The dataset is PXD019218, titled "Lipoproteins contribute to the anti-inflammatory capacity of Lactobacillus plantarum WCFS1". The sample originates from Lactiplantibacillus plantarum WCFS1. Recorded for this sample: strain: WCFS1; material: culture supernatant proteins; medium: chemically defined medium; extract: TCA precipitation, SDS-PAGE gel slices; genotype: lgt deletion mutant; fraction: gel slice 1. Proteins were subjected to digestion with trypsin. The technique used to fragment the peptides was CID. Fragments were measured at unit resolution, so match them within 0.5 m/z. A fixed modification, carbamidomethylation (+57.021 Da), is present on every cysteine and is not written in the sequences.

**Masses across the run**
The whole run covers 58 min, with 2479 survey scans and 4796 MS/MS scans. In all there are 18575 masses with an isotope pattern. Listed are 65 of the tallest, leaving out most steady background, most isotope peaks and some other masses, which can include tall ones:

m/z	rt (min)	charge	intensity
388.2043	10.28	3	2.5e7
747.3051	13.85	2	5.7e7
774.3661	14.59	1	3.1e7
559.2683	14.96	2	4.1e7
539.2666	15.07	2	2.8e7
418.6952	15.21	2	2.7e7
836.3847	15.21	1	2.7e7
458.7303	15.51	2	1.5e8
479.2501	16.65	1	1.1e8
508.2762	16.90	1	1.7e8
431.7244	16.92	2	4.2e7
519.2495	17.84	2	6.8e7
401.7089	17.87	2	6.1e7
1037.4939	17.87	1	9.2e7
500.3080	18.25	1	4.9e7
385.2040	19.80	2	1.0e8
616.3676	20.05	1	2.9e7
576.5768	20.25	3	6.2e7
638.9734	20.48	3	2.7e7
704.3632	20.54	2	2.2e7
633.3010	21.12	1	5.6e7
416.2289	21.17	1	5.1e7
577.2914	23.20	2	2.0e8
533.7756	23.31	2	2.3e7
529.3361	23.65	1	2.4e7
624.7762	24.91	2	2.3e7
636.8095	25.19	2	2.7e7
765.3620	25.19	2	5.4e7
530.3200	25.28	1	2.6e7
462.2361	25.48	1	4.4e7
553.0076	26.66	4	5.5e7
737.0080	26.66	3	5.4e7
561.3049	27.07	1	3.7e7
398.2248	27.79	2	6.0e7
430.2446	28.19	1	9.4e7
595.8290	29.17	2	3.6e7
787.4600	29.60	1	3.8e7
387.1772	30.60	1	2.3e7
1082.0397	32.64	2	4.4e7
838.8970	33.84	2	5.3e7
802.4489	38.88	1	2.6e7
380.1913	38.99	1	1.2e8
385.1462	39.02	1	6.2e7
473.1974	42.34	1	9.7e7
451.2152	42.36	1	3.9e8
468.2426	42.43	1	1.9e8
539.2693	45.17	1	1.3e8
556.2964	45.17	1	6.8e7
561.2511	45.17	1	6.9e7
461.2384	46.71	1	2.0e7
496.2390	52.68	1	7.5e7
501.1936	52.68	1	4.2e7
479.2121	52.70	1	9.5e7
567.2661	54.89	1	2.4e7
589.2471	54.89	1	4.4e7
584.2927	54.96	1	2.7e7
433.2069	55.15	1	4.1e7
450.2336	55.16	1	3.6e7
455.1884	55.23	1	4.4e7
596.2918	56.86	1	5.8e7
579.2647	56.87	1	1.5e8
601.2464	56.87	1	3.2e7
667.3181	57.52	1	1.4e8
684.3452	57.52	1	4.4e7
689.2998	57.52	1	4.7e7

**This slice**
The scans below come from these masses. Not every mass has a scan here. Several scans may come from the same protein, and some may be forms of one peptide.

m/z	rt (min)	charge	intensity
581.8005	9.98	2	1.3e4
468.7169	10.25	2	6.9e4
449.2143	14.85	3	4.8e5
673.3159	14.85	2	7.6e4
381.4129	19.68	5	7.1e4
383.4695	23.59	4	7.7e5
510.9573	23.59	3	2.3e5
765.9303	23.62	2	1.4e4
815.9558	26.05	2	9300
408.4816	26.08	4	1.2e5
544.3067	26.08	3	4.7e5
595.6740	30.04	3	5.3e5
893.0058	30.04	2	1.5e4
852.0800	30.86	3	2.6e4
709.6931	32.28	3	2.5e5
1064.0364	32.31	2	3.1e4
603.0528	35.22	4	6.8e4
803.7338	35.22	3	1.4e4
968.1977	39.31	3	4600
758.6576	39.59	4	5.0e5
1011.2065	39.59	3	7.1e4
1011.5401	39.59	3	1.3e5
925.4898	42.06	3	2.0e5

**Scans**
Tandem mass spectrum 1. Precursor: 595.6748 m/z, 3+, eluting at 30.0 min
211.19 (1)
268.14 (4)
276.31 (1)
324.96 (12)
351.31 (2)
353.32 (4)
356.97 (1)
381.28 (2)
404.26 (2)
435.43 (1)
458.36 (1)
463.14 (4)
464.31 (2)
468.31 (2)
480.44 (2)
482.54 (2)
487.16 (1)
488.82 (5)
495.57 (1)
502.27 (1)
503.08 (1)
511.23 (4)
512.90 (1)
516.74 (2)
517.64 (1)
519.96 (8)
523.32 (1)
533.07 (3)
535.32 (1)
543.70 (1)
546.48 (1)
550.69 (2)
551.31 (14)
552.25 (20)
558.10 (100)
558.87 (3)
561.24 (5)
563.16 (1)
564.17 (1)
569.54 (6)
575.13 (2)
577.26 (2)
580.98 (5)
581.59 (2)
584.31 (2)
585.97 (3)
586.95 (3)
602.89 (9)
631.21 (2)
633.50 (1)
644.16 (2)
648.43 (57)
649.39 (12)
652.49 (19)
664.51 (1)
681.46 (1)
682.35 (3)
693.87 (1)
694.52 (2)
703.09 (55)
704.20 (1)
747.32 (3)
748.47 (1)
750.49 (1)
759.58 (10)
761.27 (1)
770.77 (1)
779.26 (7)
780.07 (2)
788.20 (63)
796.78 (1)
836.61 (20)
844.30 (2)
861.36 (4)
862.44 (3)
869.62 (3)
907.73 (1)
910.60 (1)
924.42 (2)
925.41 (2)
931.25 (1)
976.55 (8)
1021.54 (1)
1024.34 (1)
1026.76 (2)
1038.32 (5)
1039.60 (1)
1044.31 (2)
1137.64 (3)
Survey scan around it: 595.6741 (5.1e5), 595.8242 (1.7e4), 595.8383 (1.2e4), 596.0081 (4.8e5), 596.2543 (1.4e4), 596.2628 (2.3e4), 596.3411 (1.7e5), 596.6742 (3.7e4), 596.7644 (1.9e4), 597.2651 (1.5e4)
Marked peaks:
m/z 268.14: b3
m/z 324.96: y5^2 or y8-NH3^3
m/z 381.28: b4
m/z 551.31: y4
m/z 552.25: y9^2
m/z 558.10: y15^3
m/z 569.54: b11^2
m/z 602.89: y10^2
m/z 648.43: y5
m/z 649.39: y5 iso1
m/z 652.49: y11^2
m/z 682.35: b7
m/z 703.09: y12^2
m/z 747.32: y6
m/z 748.47: y6 iso1
m/z 759.58: y13^2
m/z 788.20: y14^2
m/z 836.61: y15^2
m/z 861.36: y7
m/z 1038.32: b10
m/z 1137.64: b11
Peptide: LPGLTVTNQNVPFKTR
Posterior probability: 99%
Other possibilities: none found
Source protein: Oligopeptide ABC transporter, substrate binding protein (oppA, F9UN51)

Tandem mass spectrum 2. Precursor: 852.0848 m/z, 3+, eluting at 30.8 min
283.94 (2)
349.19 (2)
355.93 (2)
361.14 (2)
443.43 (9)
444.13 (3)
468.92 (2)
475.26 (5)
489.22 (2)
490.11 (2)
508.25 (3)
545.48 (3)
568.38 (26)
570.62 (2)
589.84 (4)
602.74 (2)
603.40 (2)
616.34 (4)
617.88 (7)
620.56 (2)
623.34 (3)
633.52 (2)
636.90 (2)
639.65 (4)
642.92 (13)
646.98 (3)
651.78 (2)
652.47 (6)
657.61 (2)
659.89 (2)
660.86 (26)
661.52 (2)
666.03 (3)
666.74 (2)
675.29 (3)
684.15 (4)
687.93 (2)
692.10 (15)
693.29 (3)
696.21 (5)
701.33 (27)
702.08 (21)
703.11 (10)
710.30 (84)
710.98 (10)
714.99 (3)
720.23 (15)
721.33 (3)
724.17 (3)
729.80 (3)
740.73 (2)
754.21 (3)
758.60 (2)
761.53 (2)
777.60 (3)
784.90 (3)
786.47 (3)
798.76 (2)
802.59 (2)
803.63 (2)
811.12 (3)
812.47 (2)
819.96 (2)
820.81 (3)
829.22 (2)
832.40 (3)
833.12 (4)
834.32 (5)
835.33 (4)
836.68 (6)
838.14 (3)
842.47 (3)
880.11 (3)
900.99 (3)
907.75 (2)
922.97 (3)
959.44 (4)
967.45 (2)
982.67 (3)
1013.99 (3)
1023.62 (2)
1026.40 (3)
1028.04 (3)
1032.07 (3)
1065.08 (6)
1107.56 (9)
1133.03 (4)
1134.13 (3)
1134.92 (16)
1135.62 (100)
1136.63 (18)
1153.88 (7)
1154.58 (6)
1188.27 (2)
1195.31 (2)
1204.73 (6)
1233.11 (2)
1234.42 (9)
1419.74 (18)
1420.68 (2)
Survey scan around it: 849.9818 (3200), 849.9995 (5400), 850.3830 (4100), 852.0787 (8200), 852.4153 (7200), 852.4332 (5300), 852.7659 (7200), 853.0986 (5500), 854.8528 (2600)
Marked peaks: -
Peptide: no peptide assigned

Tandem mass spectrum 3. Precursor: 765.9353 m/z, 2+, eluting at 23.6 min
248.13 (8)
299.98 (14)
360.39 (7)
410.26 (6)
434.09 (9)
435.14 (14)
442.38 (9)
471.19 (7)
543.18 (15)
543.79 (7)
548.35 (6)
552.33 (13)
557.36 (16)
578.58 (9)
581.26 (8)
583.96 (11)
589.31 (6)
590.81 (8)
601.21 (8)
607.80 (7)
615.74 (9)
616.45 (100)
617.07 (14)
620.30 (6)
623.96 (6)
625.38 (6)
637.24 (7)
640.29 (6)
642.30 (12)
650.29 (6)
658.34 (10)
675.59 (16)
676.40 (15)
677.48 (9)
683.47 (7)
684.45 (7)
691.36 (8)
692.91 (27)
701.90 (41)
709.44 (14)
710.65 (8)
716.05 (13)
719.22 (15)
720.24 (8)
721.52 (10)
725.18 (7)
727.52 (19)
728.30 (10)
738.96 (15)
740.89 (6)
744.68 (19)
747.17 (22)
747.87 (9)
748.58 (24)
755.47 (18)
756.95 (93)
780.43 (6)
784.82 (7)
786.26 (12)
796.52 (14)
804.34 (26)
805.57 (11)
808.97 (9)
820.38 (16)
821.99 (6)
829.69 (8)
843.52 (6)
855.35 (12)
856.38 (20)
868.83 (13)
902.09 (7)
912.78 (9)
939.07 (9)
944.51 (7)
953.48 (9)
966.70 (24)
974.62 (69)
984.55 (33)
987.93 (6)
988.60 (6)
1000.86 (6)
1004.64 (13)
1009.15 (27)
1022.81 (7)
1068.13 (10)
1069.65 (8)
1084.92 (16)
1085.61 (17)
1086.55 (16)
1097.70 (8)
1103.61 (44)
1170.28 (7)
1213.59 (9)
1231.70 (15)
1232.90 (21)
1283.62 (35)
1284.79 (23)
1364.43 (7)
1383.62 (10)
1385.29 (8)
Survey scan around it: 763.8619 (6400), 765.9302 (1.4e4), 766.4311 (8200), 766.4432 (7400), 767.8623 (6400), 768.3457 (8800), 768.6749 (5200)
Marked peaks:
m/z 248.13: y2
m/z 299.98: b2
m/z 410.26: b3-H2O
m/z 434.09: y4
m/z 552.33: y10^2
m/z 557.36: b4
m/z 616.45: y11^2
m/z 658.34: y6-H2O
m/z 709.44: b6-H2O or y12^2
m/z 727.52: b6
m/z 756.95: precursor-H2O^2
m/z 804.34: y7
m/z 855.35: b7
m/z 974.62: y9
m/z 984.55: b8
m/z 1069.65: a9
m/z 1085.61: y10-H2O
m/z 1097.70: b9
m/z 1103.61: y10
m/z 1231.70: y11
m/z 1283.62: b11
m/z 1284.79: b11 iso1
Peptide: LWKEGLKEIGETK
Posterior probability: 99%
Other possibilities: none found
Source protein: Oligopeptide ABC transporter, substrate binding protein (oppA, F9UN51)

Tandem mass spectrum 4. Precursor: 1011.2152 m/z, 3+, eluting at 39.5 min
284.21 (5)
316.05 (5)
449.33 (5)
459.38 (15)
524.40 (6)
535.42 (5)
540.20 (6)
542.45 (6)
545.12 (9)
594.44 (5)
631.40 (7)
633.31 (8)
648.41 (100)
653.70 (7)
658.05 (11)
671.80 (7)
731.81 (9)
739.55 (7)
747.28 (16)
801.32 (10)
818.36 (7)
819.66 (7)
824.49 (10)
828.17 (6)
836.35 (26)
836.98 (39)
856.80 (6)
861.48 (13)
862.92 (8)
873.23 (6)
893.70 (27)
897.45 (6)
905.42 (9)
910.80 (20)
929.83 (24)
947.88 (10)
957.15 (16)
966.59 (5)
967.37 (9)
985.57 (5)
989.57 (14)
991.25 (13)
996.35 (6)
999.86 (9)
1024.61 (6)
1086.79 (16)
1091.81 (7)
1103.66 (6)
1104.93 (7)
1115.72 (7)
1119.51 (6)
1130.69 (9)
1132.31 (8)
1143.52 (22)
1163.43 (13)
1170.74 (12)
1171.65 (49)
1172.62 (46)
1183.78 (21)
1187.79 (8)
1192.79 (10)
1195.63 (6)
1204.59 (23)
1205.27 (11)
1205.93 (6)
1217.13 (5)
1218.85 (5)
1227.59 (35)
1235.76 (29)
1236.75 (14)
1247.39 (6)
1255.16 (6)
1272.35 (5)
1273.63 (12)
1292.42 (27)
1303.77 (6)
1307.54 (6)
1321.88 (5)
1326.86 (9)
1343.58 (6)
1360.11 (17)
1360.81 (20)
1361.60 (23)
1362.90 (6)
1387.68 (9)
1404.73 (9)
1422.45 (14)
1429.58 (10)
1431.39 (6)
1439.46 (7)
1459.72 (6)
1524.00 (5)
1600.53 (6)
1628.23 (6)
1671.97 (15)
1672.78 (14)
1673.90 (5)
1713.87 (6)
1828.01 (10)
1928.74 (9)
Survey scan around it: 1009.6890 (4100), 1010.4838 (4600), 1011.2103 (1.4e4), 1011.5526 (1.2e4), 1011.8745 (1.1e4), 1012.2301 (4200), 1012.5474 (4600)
Relative to scan 1, this peptide measures about 1246.62 Da heavier. Recurring here: scan 1's y5, y7 and y15^2. Moved by the same mass, divided by the ion's charge: scan 1's b11^2 to 1192.79 (b22^2 here).
Marked peaks:
m/z 284.21: b3-H2O
m/z 449.33: b4
m/z 631.40: y5-NH3
m/z 648.41: y5
m/z 747.28: b7 or y6
m/z 824.49: y22^3
m/z 836.35: y15^2
m/z 861.48: y7
m/z 957.15: y17^2
m/z 989.57: y8
m/z 1103.66: y9
m/z 1119.51: b10
m/z 1143.52: b21^2 or y20^2
m/z 1171.65: y21^2
m/z 1183.78: b22-H2O^2
m/z 1192.79: b22^2
m/z 1204.59: y10
m/z 1235.76: y22^2
m/z 1292.42: y23^2
m/z 1303.77: y11
m/z 1343.58: b12-NH3
m/z 1360.81: b12
m/z 1387.68: y12-NH3
m/z 1404.73: y12
m/z 1429.58: b26^2
m/z 1671.97: y15
m/z 1672.78: y15 iso1
m/z 1828.01: b17
Peptide: ATEFIQGGWEKLPGLTVTNQNVPFKTR
Posterior probability: 99%
Other possibilities: none found
Source protein: Oligopeptide ABC transporter, substrate binding protein (oppA, F9UN51)

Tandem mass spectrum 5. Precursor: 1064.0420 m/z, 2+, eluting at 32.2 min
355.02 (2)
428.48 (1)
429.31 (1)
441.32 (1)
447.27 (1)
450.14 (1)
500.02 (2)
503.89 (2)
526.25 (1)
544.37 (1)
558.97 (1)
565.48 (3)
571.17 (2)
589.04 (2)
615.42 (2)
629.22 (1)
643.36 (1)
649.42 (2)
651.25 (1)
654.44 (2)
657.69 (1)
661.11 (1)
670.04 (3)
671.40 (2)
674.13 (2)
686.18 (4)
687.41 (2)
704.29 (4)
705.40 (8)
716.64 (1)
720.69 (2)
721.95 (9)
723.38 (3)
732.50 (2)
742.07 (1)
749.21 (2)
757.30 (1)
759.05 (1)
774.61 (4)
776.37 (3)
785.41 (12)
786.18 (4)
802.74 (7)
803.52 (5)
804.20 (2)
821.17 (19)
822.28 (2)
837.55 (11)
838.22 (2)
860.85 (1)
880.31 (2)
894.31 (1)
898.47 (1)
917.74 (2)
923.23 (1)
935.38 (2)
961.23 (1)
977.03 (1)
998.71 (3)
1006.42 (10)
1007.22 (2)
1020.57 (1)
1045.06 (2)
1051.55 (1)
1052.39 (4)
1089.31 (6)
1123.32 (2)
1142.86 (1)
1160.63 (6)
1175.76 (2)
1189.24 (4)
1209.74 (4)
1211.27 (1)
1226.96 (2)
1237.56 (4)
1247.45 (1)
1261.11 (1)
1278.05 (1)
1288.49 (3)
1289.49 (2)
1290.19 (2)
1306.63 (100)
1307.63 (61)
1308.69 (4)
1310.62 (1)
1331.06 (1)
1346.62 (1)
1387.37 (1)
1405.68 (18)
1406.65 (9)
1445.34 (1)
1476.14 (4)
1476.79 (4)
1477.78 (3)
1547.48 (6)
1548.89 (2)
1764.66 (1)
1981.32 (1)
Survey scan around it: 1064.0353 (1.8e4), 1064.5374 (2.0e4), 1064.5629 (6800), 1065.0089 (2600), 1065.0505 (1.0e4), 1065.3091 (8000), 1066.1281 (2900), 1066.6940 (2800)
Marked peaks:
m/z 674.13: y6
m/z 704.29: b7-H2O
m/z 721.95: b7
m/z 774.61: y15^2
m/z 821.17: b8
m/z 822.28: b8 iso1
m/z 837.55: y7
m/z 935.38: y8-NH3
m/z 1006.42: y19^2
m/z 1209.74: y11
m/z 1288.49: y12-H2O
m/z 1289.49: y12-H2O iso1
m/z 1306.63: y12
m/z 1307.63: y12 iso1
m/z 1405.68: y13
m/z 1406.65: y13 iso1
m/z 1476.79: y14
m/z 1477.78: y14 iso1
Peptide: DFTTDAAVPSAVDYNLTKAK
Posterior probability: 99%
Other possibilities: none found
Source protein: Oligopeptide ABC transporter, substrate binding protein (oppA, F9UN51)

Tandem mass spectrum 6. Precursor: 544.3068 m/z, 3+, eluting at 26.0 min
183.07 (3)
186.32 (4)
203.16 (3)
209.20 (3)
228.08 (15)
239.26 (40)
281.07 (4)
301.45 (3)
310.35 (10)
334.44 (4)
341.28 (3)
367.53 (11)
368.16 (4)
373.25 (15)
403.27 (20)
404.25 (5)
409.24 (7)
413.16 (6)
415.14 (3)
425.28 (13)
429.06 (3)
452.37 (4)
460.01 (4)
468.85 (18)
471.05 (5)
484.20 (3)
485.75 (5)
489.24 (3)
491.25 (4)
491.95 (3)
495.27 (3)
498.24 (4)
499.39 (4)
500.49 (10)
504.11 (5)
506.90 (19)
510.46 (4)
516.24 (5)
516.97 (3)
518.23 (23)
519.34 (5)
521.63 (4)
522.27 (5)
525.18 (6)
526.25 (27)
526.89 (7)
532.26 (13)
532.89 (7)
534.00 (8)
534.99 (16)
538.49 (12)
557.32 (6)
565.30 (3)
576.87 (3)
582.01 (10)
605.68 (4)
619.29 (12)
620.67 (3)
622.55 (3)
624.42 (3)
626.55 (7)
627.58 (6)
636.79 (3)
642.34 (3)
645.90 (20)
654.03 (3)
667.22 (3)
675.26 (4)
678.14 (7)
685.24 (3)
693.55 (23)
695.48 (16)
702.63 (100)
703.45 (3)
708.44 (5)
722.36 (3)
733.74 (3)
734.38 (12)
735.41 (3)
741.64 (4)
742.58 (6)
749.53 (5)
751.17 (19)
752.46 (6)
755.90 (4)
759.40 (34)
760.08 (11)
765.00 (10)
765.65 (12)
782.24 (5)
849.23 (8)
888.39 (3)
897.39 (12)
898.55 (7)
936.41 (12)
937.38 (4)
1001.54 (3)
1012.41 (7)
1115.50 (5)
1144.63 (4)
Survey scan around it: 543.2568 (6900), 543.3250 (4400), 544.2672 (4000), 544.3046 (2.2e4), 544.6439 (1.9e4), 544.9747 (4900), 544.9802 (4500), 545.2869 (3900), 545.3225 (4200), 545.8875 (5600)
Marked peaks:
m/z 228.08: b2
m/z 310.35: y6^2
m/z 341.28: b3
m/z 367.53: y7^2
m/z 403.27: y4
m/z 404.25: y4 iso1
m/z 425.28: y8^2
m/z 468.85: y9^2 or y13^3
m/z 506.90: b9^2 or y14^3
m/z 518.23: y5
m/z 519.34: y5 iso1
m/z 525.18: y10^2
m/z 538.49: precursor-H2O^3
m/z 557.32: b10^2
m/z 565.30: b5-NH3
m/z 582.01: y11^2
m/z 619.29: y6
m/z 645.90: y12^2
m/z 693.55: y13-H2O^2
m/z 695.48: b6
m/z 702.63: y13^2
m/z 759.40: y14^2
m/z 849.23: y8
m/z 897.39: b8
m/z 898.55: b8 iso1
m/z 936.41: y9
m/z 937.38: y9 iso1
Peptide: LNIKLLSDDTDAGKK
Posterior probability: 99%
Other possibilities: none found
Source protein: Oligopeptide ABC transporter, substrate binding protein (oppA, F9UN51)

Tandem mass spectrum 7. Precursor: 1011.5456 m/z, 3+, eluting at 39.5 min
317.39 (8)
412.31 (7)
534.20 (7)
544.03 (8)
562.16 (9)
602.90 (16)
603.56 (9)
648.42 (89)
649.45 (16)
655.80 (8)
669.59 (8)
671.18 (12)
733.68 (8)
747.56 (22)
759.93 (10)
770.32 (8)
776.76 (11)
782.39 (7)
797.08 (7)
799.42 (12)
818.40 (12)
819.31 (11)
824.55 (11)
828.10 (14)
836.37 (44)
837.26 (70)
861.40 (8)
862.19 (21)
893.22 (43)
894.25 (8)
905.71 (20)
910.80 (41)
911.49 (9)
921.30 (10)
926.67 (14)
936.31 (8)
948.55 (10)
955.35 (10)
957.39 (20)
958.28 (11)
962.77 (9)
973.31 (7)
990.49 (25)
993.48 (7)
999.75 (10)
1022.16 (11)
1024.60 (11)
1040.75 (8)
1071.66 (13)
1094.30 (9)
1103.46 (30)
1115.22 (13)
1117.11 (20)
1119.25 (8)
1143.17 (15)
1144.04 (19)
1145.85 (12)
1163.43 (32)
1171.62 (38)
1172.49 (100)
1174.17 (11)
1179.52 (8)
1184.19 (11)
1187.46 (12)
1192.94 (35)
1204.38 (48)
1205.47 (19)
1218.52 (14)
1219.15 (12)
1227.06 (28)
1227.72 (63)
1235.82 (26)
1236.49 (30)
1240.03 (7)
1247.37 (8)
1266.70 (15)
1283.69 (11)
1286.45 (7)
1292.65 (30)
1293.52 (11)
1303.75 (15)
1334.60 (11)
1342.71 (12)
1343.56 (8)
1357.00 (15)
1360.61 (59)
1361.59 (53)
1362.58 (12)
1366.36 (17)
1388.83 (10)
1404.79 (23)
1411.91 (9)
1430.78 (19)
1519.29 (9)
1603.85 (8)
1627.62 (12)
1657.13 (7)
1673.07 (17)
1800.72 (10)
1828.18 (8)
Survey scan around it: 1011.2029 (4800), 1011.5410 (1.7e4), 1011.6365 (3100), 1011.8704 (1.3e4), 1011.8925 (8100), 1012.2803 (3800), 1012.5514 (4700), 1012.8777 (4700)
Marked peaks:
m/z 562.16: b5
m/z 602.90: y10^2
m/z 648.42: y5
m/z 649.45: y5 iso1
m/z 747.56: y6
m/z 836.37: y15^2
m/z 861.40: y7
m/z 893.22: y16^2
m/z 905.71: b17-H2O^2
m/z 910.80: y24^3
m/z 957.39: y17^2
m/z 990.49: b9
m/z 1103.46: y9
m/z 1143.17: y20^2 or b21^2
m/z 1171.62: y21^2
m/z 1192.94: b22^2
m/z 1204.38: y10
m/z 1205.47: y10 iso1
m/z 1235.82: y22^2
m/z 1292.65: y23^2
m/z 1303.75: y11
m/z 1342.71: b12-H2O
m/z 1343.56: b12-H2O iso1
m/z 1360.61: b12
m/z 1361.59: b12 iso1
m/z 1404.79: y12
m/z 1828.18: b17
Peptide: ATEFIQGGWEKLPGLTVTNQNVPFKTR isolated at M+1
Posterior probability: 45%
Other possibilities: none found
Source protein: Oligopeptide ABC transporter, substrate binding protein (oppA, F9UN51), if the peptide is right

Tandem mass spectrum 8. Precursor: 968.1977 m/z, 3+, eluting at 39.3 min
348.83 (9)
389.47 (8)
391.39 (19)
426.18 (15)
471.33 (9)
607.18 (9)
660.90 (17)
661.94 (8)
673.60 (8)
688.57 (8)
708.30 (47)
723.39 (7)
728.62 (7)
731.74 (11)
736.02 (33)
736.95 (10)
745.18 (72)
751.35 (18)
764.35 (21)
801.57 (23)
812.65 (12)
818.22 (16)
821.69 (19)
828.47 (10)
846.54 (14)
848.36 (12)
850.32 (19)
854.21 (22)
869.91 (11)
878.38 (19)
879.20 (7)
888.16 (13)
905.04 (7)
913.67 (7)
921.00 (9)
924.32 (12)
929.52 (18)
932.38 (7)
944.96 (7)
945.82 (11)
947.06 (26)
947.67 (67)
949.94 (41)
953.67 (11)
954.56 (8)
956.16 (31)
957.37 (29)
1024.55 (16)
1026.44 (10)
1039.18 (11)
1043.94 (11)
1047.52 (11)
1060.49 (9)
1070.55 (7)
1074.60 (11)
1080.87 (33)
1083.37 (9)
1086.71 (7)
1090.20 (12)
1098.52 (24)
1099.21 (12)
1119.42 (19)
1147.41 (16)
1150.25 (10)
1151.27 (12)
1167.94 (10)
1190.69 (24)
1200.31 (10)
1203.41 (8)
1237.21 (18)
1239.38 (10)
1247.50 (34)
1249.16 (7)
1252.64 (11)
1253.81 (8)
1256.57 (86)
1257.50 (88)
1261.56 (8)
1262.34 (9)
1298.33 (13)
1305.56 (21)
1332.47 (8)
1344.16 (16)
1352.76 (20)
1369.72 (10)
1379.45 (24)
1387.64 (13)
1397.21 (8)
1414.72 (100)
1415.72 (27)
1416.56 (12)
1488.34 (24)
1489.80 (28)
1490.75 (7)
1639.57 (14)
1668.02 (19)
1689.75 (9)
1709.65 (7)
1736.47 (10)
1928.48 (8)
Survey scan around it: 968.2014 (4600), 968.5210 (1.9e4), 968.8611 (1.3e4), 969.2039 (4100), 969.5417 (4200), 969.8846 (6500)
Marked peaks:
m/z 391.39: y3
m/z 688.57: b12^2
m/z 708.30: y13^2
m/z 736.02: b13-H2O^2
m/z 745.18: b13^2
m/z 764.35: y14^2
m/z 818.22: b7
m/z 828.47: y15^2 or y7-H2O
m/z 846.54: y7
m/z 878.38: b16^2
m/z 932.38: b9
m/z 947.67: y8
m/z 1147.41: y10
m/z 1150.25: b21^2
m/z 1237.21: y22^2
m/z 1247.50: b11
m/z 1256.57: b23^2
m/z 1305.56: b24^2
m/z 1369.72: b25-H2O^2
m/z 1387.64: y25^2
m/z 1414.72: y13
m/z 1415.72: y13 iso1
Peptide: KATEFIQGGWEKLPGLTVTNQNVPFK
Posterior probability: 99%
Other possibilities: none found
Source protein: Oligopeptide ABC transporter, substrate binding protein (oppA, F9UN51)

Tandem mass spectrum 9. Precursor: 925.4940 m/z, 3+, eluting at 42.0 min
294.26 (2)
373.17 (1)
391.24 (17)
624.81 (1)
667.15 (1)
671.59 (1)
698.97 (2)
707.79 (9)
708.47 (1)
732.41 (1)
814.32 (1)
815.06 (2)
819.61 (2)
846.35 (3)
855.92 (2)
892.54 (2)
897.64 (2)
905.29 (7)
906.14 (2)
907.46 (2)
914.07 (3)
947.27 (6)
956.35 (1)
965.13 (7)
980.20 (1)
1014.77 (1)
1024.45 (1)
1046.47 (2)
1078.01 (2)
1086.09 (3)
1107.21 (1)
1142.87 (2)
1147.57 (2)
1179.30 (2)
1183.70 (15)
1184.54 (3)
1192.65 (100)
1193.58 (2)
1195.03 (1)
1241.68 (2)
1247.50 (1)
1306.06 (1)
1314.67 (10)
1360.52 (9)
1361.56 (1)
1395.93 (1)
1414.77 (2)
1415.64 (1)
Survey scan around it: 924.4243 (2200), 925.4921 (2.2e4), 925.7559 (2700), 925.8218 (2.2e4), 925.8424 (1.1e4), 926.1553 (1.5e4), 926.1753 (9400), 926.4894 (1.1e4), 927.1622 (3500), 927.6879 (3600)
Against scan 8, this peptide measures about 128.11 Da lighter. Recurring here: that scan's y3, y7 and y8. Shifted by that mass, divided by the ion's charge: that scan's b21^2 to 1086.09 (b20^2 here), b23^2 to 1192.65 (b22^2 here).
Marked peaks:
m/z 391.24: y3
m/z 707.79: y13^2
m/z 846.35: y7
m/z 905.29: b17-H2O^2
m/z 947.27: y8
m/z 965.13: b18^2
m/z 1086.09: b20^2
m/z 1142.87: b21^2
m/z 1183.70: b22-H2O^2
m/z 1192.65: b22^2
m/z 1314.67: b24^2
m/z 1360.52: b12
m/z 1361.56: b12 iso1
Peptide: ATEFIQGGWEKLPGLTVTNQNVPFK
Posterior probability: 99%
Other possibilities: none found
Source protein: Oligopeptide ABC transporter, substrate binding protein (oppA, F9UN51)

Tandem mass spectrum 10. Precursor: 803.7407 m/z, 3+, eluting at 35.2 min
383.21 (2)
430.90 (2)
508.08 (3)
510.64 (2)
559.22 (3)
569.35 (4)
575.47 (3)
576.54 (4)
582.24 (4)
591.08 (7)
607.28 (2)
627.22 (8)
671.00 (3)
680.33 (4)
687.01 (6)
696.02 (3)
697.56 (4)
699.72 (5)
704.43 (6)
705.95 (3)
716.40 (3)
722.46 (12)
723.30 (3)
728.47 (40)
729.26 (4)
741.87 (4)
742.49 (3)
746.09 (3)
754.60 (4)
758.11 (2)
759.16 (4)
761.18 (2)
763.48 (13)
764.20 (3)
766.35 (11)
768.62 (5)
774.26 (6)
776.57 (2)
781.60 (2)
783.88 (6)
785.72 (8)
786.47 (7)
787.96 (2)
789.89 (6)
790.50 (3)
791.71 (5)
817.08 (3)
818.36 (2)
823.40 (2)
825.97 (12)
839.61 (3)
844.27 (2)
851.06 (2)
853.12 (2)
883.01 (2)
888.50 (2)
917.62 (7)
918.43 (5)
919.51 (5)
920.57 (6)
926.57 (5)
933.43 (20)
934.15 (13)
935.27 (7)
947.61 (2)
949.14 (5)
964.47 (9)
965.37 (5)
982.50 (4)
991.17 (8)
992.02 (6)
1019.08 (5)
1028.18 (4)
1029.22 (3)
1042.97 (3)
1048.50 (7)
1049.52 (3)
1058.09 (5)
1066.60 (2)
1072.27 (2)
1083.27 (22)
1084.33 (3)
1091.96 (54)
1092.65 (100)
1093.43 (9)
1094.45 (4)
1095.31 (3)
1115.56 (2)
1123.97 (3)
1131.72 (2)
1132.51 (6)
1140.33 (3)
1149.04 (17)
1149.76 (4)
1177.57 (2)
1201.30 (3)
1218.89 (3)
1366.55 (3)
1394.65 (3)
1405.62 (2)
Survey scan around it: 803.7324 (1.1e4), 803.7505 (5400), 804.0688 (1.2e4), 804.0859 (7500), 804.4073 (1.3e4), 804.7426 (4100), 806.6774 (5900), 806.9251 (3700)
Marked peaks:
m/z 704.43: y6
m/z 722.46: y20-H2O^3
m/z 728.47: y20^3
m/z 766.35: y21^3
m/z 888.50: b9
m/z 933.43: y17^2
m/z 964.47: y8
m/z 965.37: y8 iso1
m/z 1083.27: y20-H2O^2
m/z 1091.96: y20^2
m/z 1149.04: y21^2
Peptide: LLSDDTDAGKKATEFIQGGWEK
Posterior probability: 99%
Other possibilities: none found
Source protein: Oligopeptide ABC transporter, substrate binding protein (oppA, F9UN51)

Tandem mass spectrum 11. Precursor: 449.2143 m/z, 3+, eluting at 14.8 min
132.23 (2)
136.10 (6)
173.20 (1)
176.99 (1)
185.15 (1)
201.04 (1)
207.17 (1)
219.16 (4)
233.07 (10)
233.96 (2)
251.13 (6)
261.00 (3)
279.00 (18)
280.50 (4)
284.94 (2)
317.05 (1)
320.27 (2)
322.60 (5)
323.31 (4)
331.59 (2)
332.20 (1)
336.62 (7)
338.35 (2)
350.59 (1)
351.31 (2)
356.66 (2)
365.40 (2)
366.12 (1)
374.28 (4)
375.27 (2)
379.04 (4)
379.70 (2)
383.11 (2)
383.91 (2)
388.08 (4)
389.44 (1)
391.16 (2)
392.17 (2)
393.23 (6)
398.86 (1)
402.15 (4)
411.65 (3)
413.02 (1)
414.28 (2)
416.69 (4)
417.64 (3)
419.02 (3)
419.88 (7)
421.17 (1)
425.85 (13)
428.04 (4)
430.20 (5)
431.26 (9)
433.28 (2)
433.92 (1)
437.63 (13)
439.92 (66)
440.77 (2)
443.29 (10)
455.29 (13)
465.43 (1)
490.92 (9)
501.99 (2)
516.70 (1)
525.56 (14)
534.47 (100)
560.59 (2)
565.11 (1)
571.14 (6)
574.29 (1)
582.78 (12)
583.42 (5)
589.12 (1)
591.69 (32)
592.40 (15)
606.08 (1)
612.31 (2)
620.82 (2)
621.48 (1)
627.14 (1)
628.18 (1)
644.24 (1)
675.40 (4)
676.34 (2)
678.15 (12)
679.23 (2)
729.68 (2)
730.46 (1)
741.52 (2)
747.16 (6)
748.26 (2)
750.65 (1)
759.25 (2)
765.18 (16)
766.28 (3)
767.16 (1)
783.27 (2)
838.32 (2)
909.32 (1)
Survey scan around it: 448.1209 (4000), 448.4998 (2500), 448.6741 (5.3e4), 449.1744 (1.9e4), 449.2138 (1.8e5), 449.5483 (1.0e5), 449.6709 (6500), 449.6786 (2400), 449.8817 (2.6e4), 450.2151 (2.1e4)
Marked peaks:
m/z 251.13: a2
m/z 261.00: b2-H2O
m/z 279.00: b2
m/z 374.28: y3
m/z 419.88: y7^2
m/z 443.29: precursor-H2O^3
m/z 455.29: y8^2
m/z 490.92: y9^2
m/z 534.47: y10^2
m/z 582.78: y11-H2O^2
m/z 591.69: y11^2
m/z 675.40: y6
m/z 676.34: y6 iso1
m/z 838.32: y7
Peptide: YDSAAYDDAVKK
Posterior probability: 99%
Other possibilities: none found
Source protein: Oligopeptide ABC transporter, substrate binding protein (oppA, F9UN51)

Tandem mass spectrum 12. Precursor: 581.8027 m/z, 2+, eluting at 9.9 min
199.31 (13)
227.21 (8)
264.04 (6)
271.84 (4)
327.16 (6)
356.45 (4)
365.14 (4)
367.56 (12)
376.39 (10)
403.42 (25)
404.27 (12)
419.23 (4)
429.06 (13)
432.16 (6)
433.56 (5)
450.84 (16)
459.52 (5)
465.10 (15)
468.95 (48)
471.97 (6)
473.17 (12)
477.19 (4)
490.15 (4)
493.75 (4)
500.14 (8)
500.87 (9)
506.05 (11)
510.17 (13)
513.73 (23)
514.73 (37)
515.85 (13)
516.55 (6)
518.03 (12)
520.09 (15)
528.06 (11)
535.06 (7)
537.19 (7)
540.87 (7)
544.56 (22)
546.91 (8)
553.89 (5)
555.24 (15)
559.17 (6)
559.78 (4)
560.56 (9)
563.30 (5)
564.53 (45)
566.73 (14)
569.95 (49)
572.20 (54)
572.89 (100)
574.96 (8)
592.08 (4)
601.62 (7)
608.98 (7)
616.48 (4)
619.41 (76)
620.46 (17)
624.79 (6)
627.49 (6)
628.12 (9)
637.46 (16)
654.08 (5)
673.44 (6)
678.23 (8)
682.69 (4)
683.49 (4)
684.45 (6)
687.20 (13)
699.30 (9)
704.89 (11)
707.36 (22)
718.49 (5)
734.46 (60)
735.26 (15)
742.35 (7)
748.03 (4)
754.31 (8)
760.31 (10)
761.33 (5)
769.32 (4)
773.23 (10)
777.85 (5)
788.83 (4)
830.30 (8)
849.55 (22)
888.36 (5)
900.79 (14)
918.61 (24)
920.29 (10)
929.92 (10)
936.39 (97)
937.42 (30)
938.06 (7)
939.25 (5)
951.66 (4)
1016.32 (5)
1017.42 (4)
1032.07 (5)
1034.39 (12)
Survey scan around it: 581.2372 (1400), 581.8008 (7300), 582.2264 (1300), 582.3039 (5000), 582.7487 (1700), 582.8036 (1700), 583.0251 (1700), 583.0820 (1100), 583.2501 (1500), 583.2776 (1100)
Relative to scan 6, this peptide measures about 468.31 Da lighter. Shared peaks include that scan's y4, y6, y8 and y9. Shifted by that mass, divided by the ion's charge: scan 6's b6 to 227.21 (b2 here), y13^2 to 468.95 (y9^2 here).
Marked peaks:
m/z 199.31: a2
m/z 227.21: b2
m/z 403.42: y4
m/z 468.95: y9^2
m/z 572.89: precursor-H2O^2
m/z 619.41: y6
m/z 620.46: y6 iso1
m/z 627.49: b6-H2O
m/z 734.46: y7
m/z 735.26: y7 iso1
m/z 742.35: b7-H2O
m/z 760.31: b7
m/z 761.33: b7 iso1
m/z 849.55: y8
m/z 936.39: y9
m/z 937.42: y9 iso1
Peptide: LLSDDTDAGKK
Posterior probability: 99%
Other possibilities: none found
Source protein: Oligopeptide ABC transporter, substrate binding protein (oppA, F9UN51)

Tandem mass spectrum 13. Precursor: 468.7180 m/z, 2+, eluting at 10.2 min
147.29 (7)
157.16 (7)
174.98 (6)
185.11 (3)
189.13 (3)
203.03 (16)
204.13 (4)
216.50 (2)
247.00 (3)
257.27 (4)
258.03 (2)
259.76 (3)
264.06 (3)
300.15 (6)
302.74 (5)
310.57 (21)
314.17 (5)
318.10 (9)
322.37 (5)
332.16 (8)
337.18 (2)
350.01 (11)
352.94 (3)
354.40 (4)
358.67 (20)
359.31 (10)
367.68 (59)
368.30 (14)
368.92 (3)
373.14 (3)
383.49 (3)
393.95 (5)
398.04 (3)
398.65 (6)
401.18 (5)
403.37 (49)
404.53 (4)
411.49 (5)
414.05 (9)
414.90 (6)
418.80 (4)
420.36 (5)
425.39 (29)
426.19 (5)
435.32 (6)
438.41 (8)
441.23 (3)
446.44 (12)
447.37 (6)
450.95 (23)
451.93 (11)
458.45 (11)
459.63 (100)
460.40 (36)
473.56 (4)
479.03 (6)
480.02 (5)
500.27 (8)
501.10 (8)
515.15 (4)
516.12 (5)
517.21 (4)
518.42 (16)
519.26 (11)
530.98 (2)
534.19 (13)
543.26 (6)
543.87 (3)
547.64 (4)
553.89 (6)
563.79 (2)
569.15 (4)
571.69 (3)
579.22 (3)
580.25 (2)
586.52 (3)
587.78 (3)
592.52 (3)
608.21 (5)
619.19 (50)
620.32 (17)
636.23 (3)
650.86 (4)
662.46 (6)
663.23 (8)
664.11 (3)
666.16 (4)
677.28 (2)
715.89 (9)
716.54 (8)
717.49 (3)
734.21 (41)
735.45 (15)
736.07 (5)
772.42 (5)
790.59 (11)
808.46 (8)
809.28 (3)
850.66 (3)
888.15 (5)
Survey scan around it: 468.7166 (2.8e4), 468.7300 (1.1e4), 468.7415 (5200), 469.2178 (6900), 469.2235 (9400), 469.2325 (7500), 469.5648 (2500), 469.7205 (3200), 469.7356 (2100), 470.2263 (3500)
Relative to scan 12, the neutral mass is about 226.17 Da lighter. The peaks in common include scan 12's y4, y6 and y7. Moved by the same mass: that scan's b7 to 534.19 (b5 here).
Marked peaks:
m/z 185.11: b2-H2O
m/z 203.03: b2
m/z 300.15: b3-H2O
m/z 310.57: y6^2
m/z 318.10: b3
m/z 332.16: y3
m/z 367.68: y7^2
m/z 401.18: b4-H2O
m/z 403.37: y4
m/z 404.53: y4 iso1
m/z 425.39: y8^2
m/z 459.63: precursor-H2O^2
m/z 500.27: y5-H2O
m/z 518.42: y5
m/z 534.19: b5
m/z 619.19: y6
m/z 620.32: y6 iso1
m/z 734.21: y7
m/z 772.42: b8-H2O
m/z 790.59: b8
Peptide: SDDTDAGKK
Posterior probability: 99%
Other possibilities: none found
Source protein: Oligopeptide ABC transporter, substrate binding protein (oppA, F9UN51)

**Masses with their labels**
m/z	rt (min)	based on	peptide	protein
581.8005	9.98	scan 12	LLSDDTDAGKK	oppA
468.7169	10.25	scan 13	SDDTDAGKK	oppA
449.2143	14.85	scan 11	YDSAAYDDAVKK	oppA
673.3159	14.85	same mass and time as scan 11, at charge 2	YDSAAYDDAVKK	oppA
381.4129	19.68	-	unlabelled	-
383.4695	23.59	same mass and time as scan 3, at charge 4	LWKEGLKEIGETK	oppA
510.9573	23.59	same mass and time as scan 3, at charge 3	LWKEGLKEIGETK	oppA
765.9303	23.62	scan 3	LWKEGLKEIGETK	oppA
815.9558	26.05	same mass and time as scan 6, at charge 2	LNIKLLSDDTDAGKK	oppA
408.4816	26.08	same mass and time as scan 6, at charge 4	LNIKLLSDDTDAGKK	oppA
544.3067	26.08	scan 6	LNIKLLSDDTDAGKK	oppA
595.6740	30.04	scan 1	LPGLTVTNQNVPFKTR	oppA
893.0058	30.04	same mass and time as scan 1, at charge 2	LPGLTVTNQNVPFKTR	oppA
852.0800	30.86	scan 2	unlabelled	-
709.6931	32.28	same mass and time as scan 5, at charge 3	DFTTDAAVPSAVDYNLTKAK	oppA
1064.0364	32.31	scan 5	DFTTDAAVPSAVDYNLTKAK	oppA
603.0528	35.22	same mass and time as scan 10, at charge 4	LLSDDTDAGKKATEFIQGGWEK	oppA
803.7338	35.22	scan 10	LLSDDTDAGKKATEFIQGGWEK	oppA
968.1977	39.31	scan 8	KATEFIQGGWEKLPGLTVTNQNVPFK	oppA
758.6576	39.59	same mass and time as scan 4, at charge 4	ATEFIQGGWEKLPGLTVTNQNVPFKTR	oppA
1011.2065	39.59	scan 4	ATEFIQGGWEKLPGLTVTNQNVPFKTR	oppA
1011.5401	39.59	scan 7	ATEFIQGGWEKLPGLTVTNQNVPFKTR isolated at M+1 (only a guess)	oppA, if the peptide is right
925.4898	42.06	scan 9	ATEFIQGGWEKLPGLTVTNQNVPFK	oppA

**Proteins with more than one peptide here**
- Scans 1, 3, 4, 5, 6, 8, 9, 10, 11, 12 and 13: 11 peptides of Oligopeptide ABC transporter, substrate binding protein (oppA, F9UN51). These scans cover residues 355-374, 376-430 and 471-482 of its 547 residues. Scan 7 may belong here too.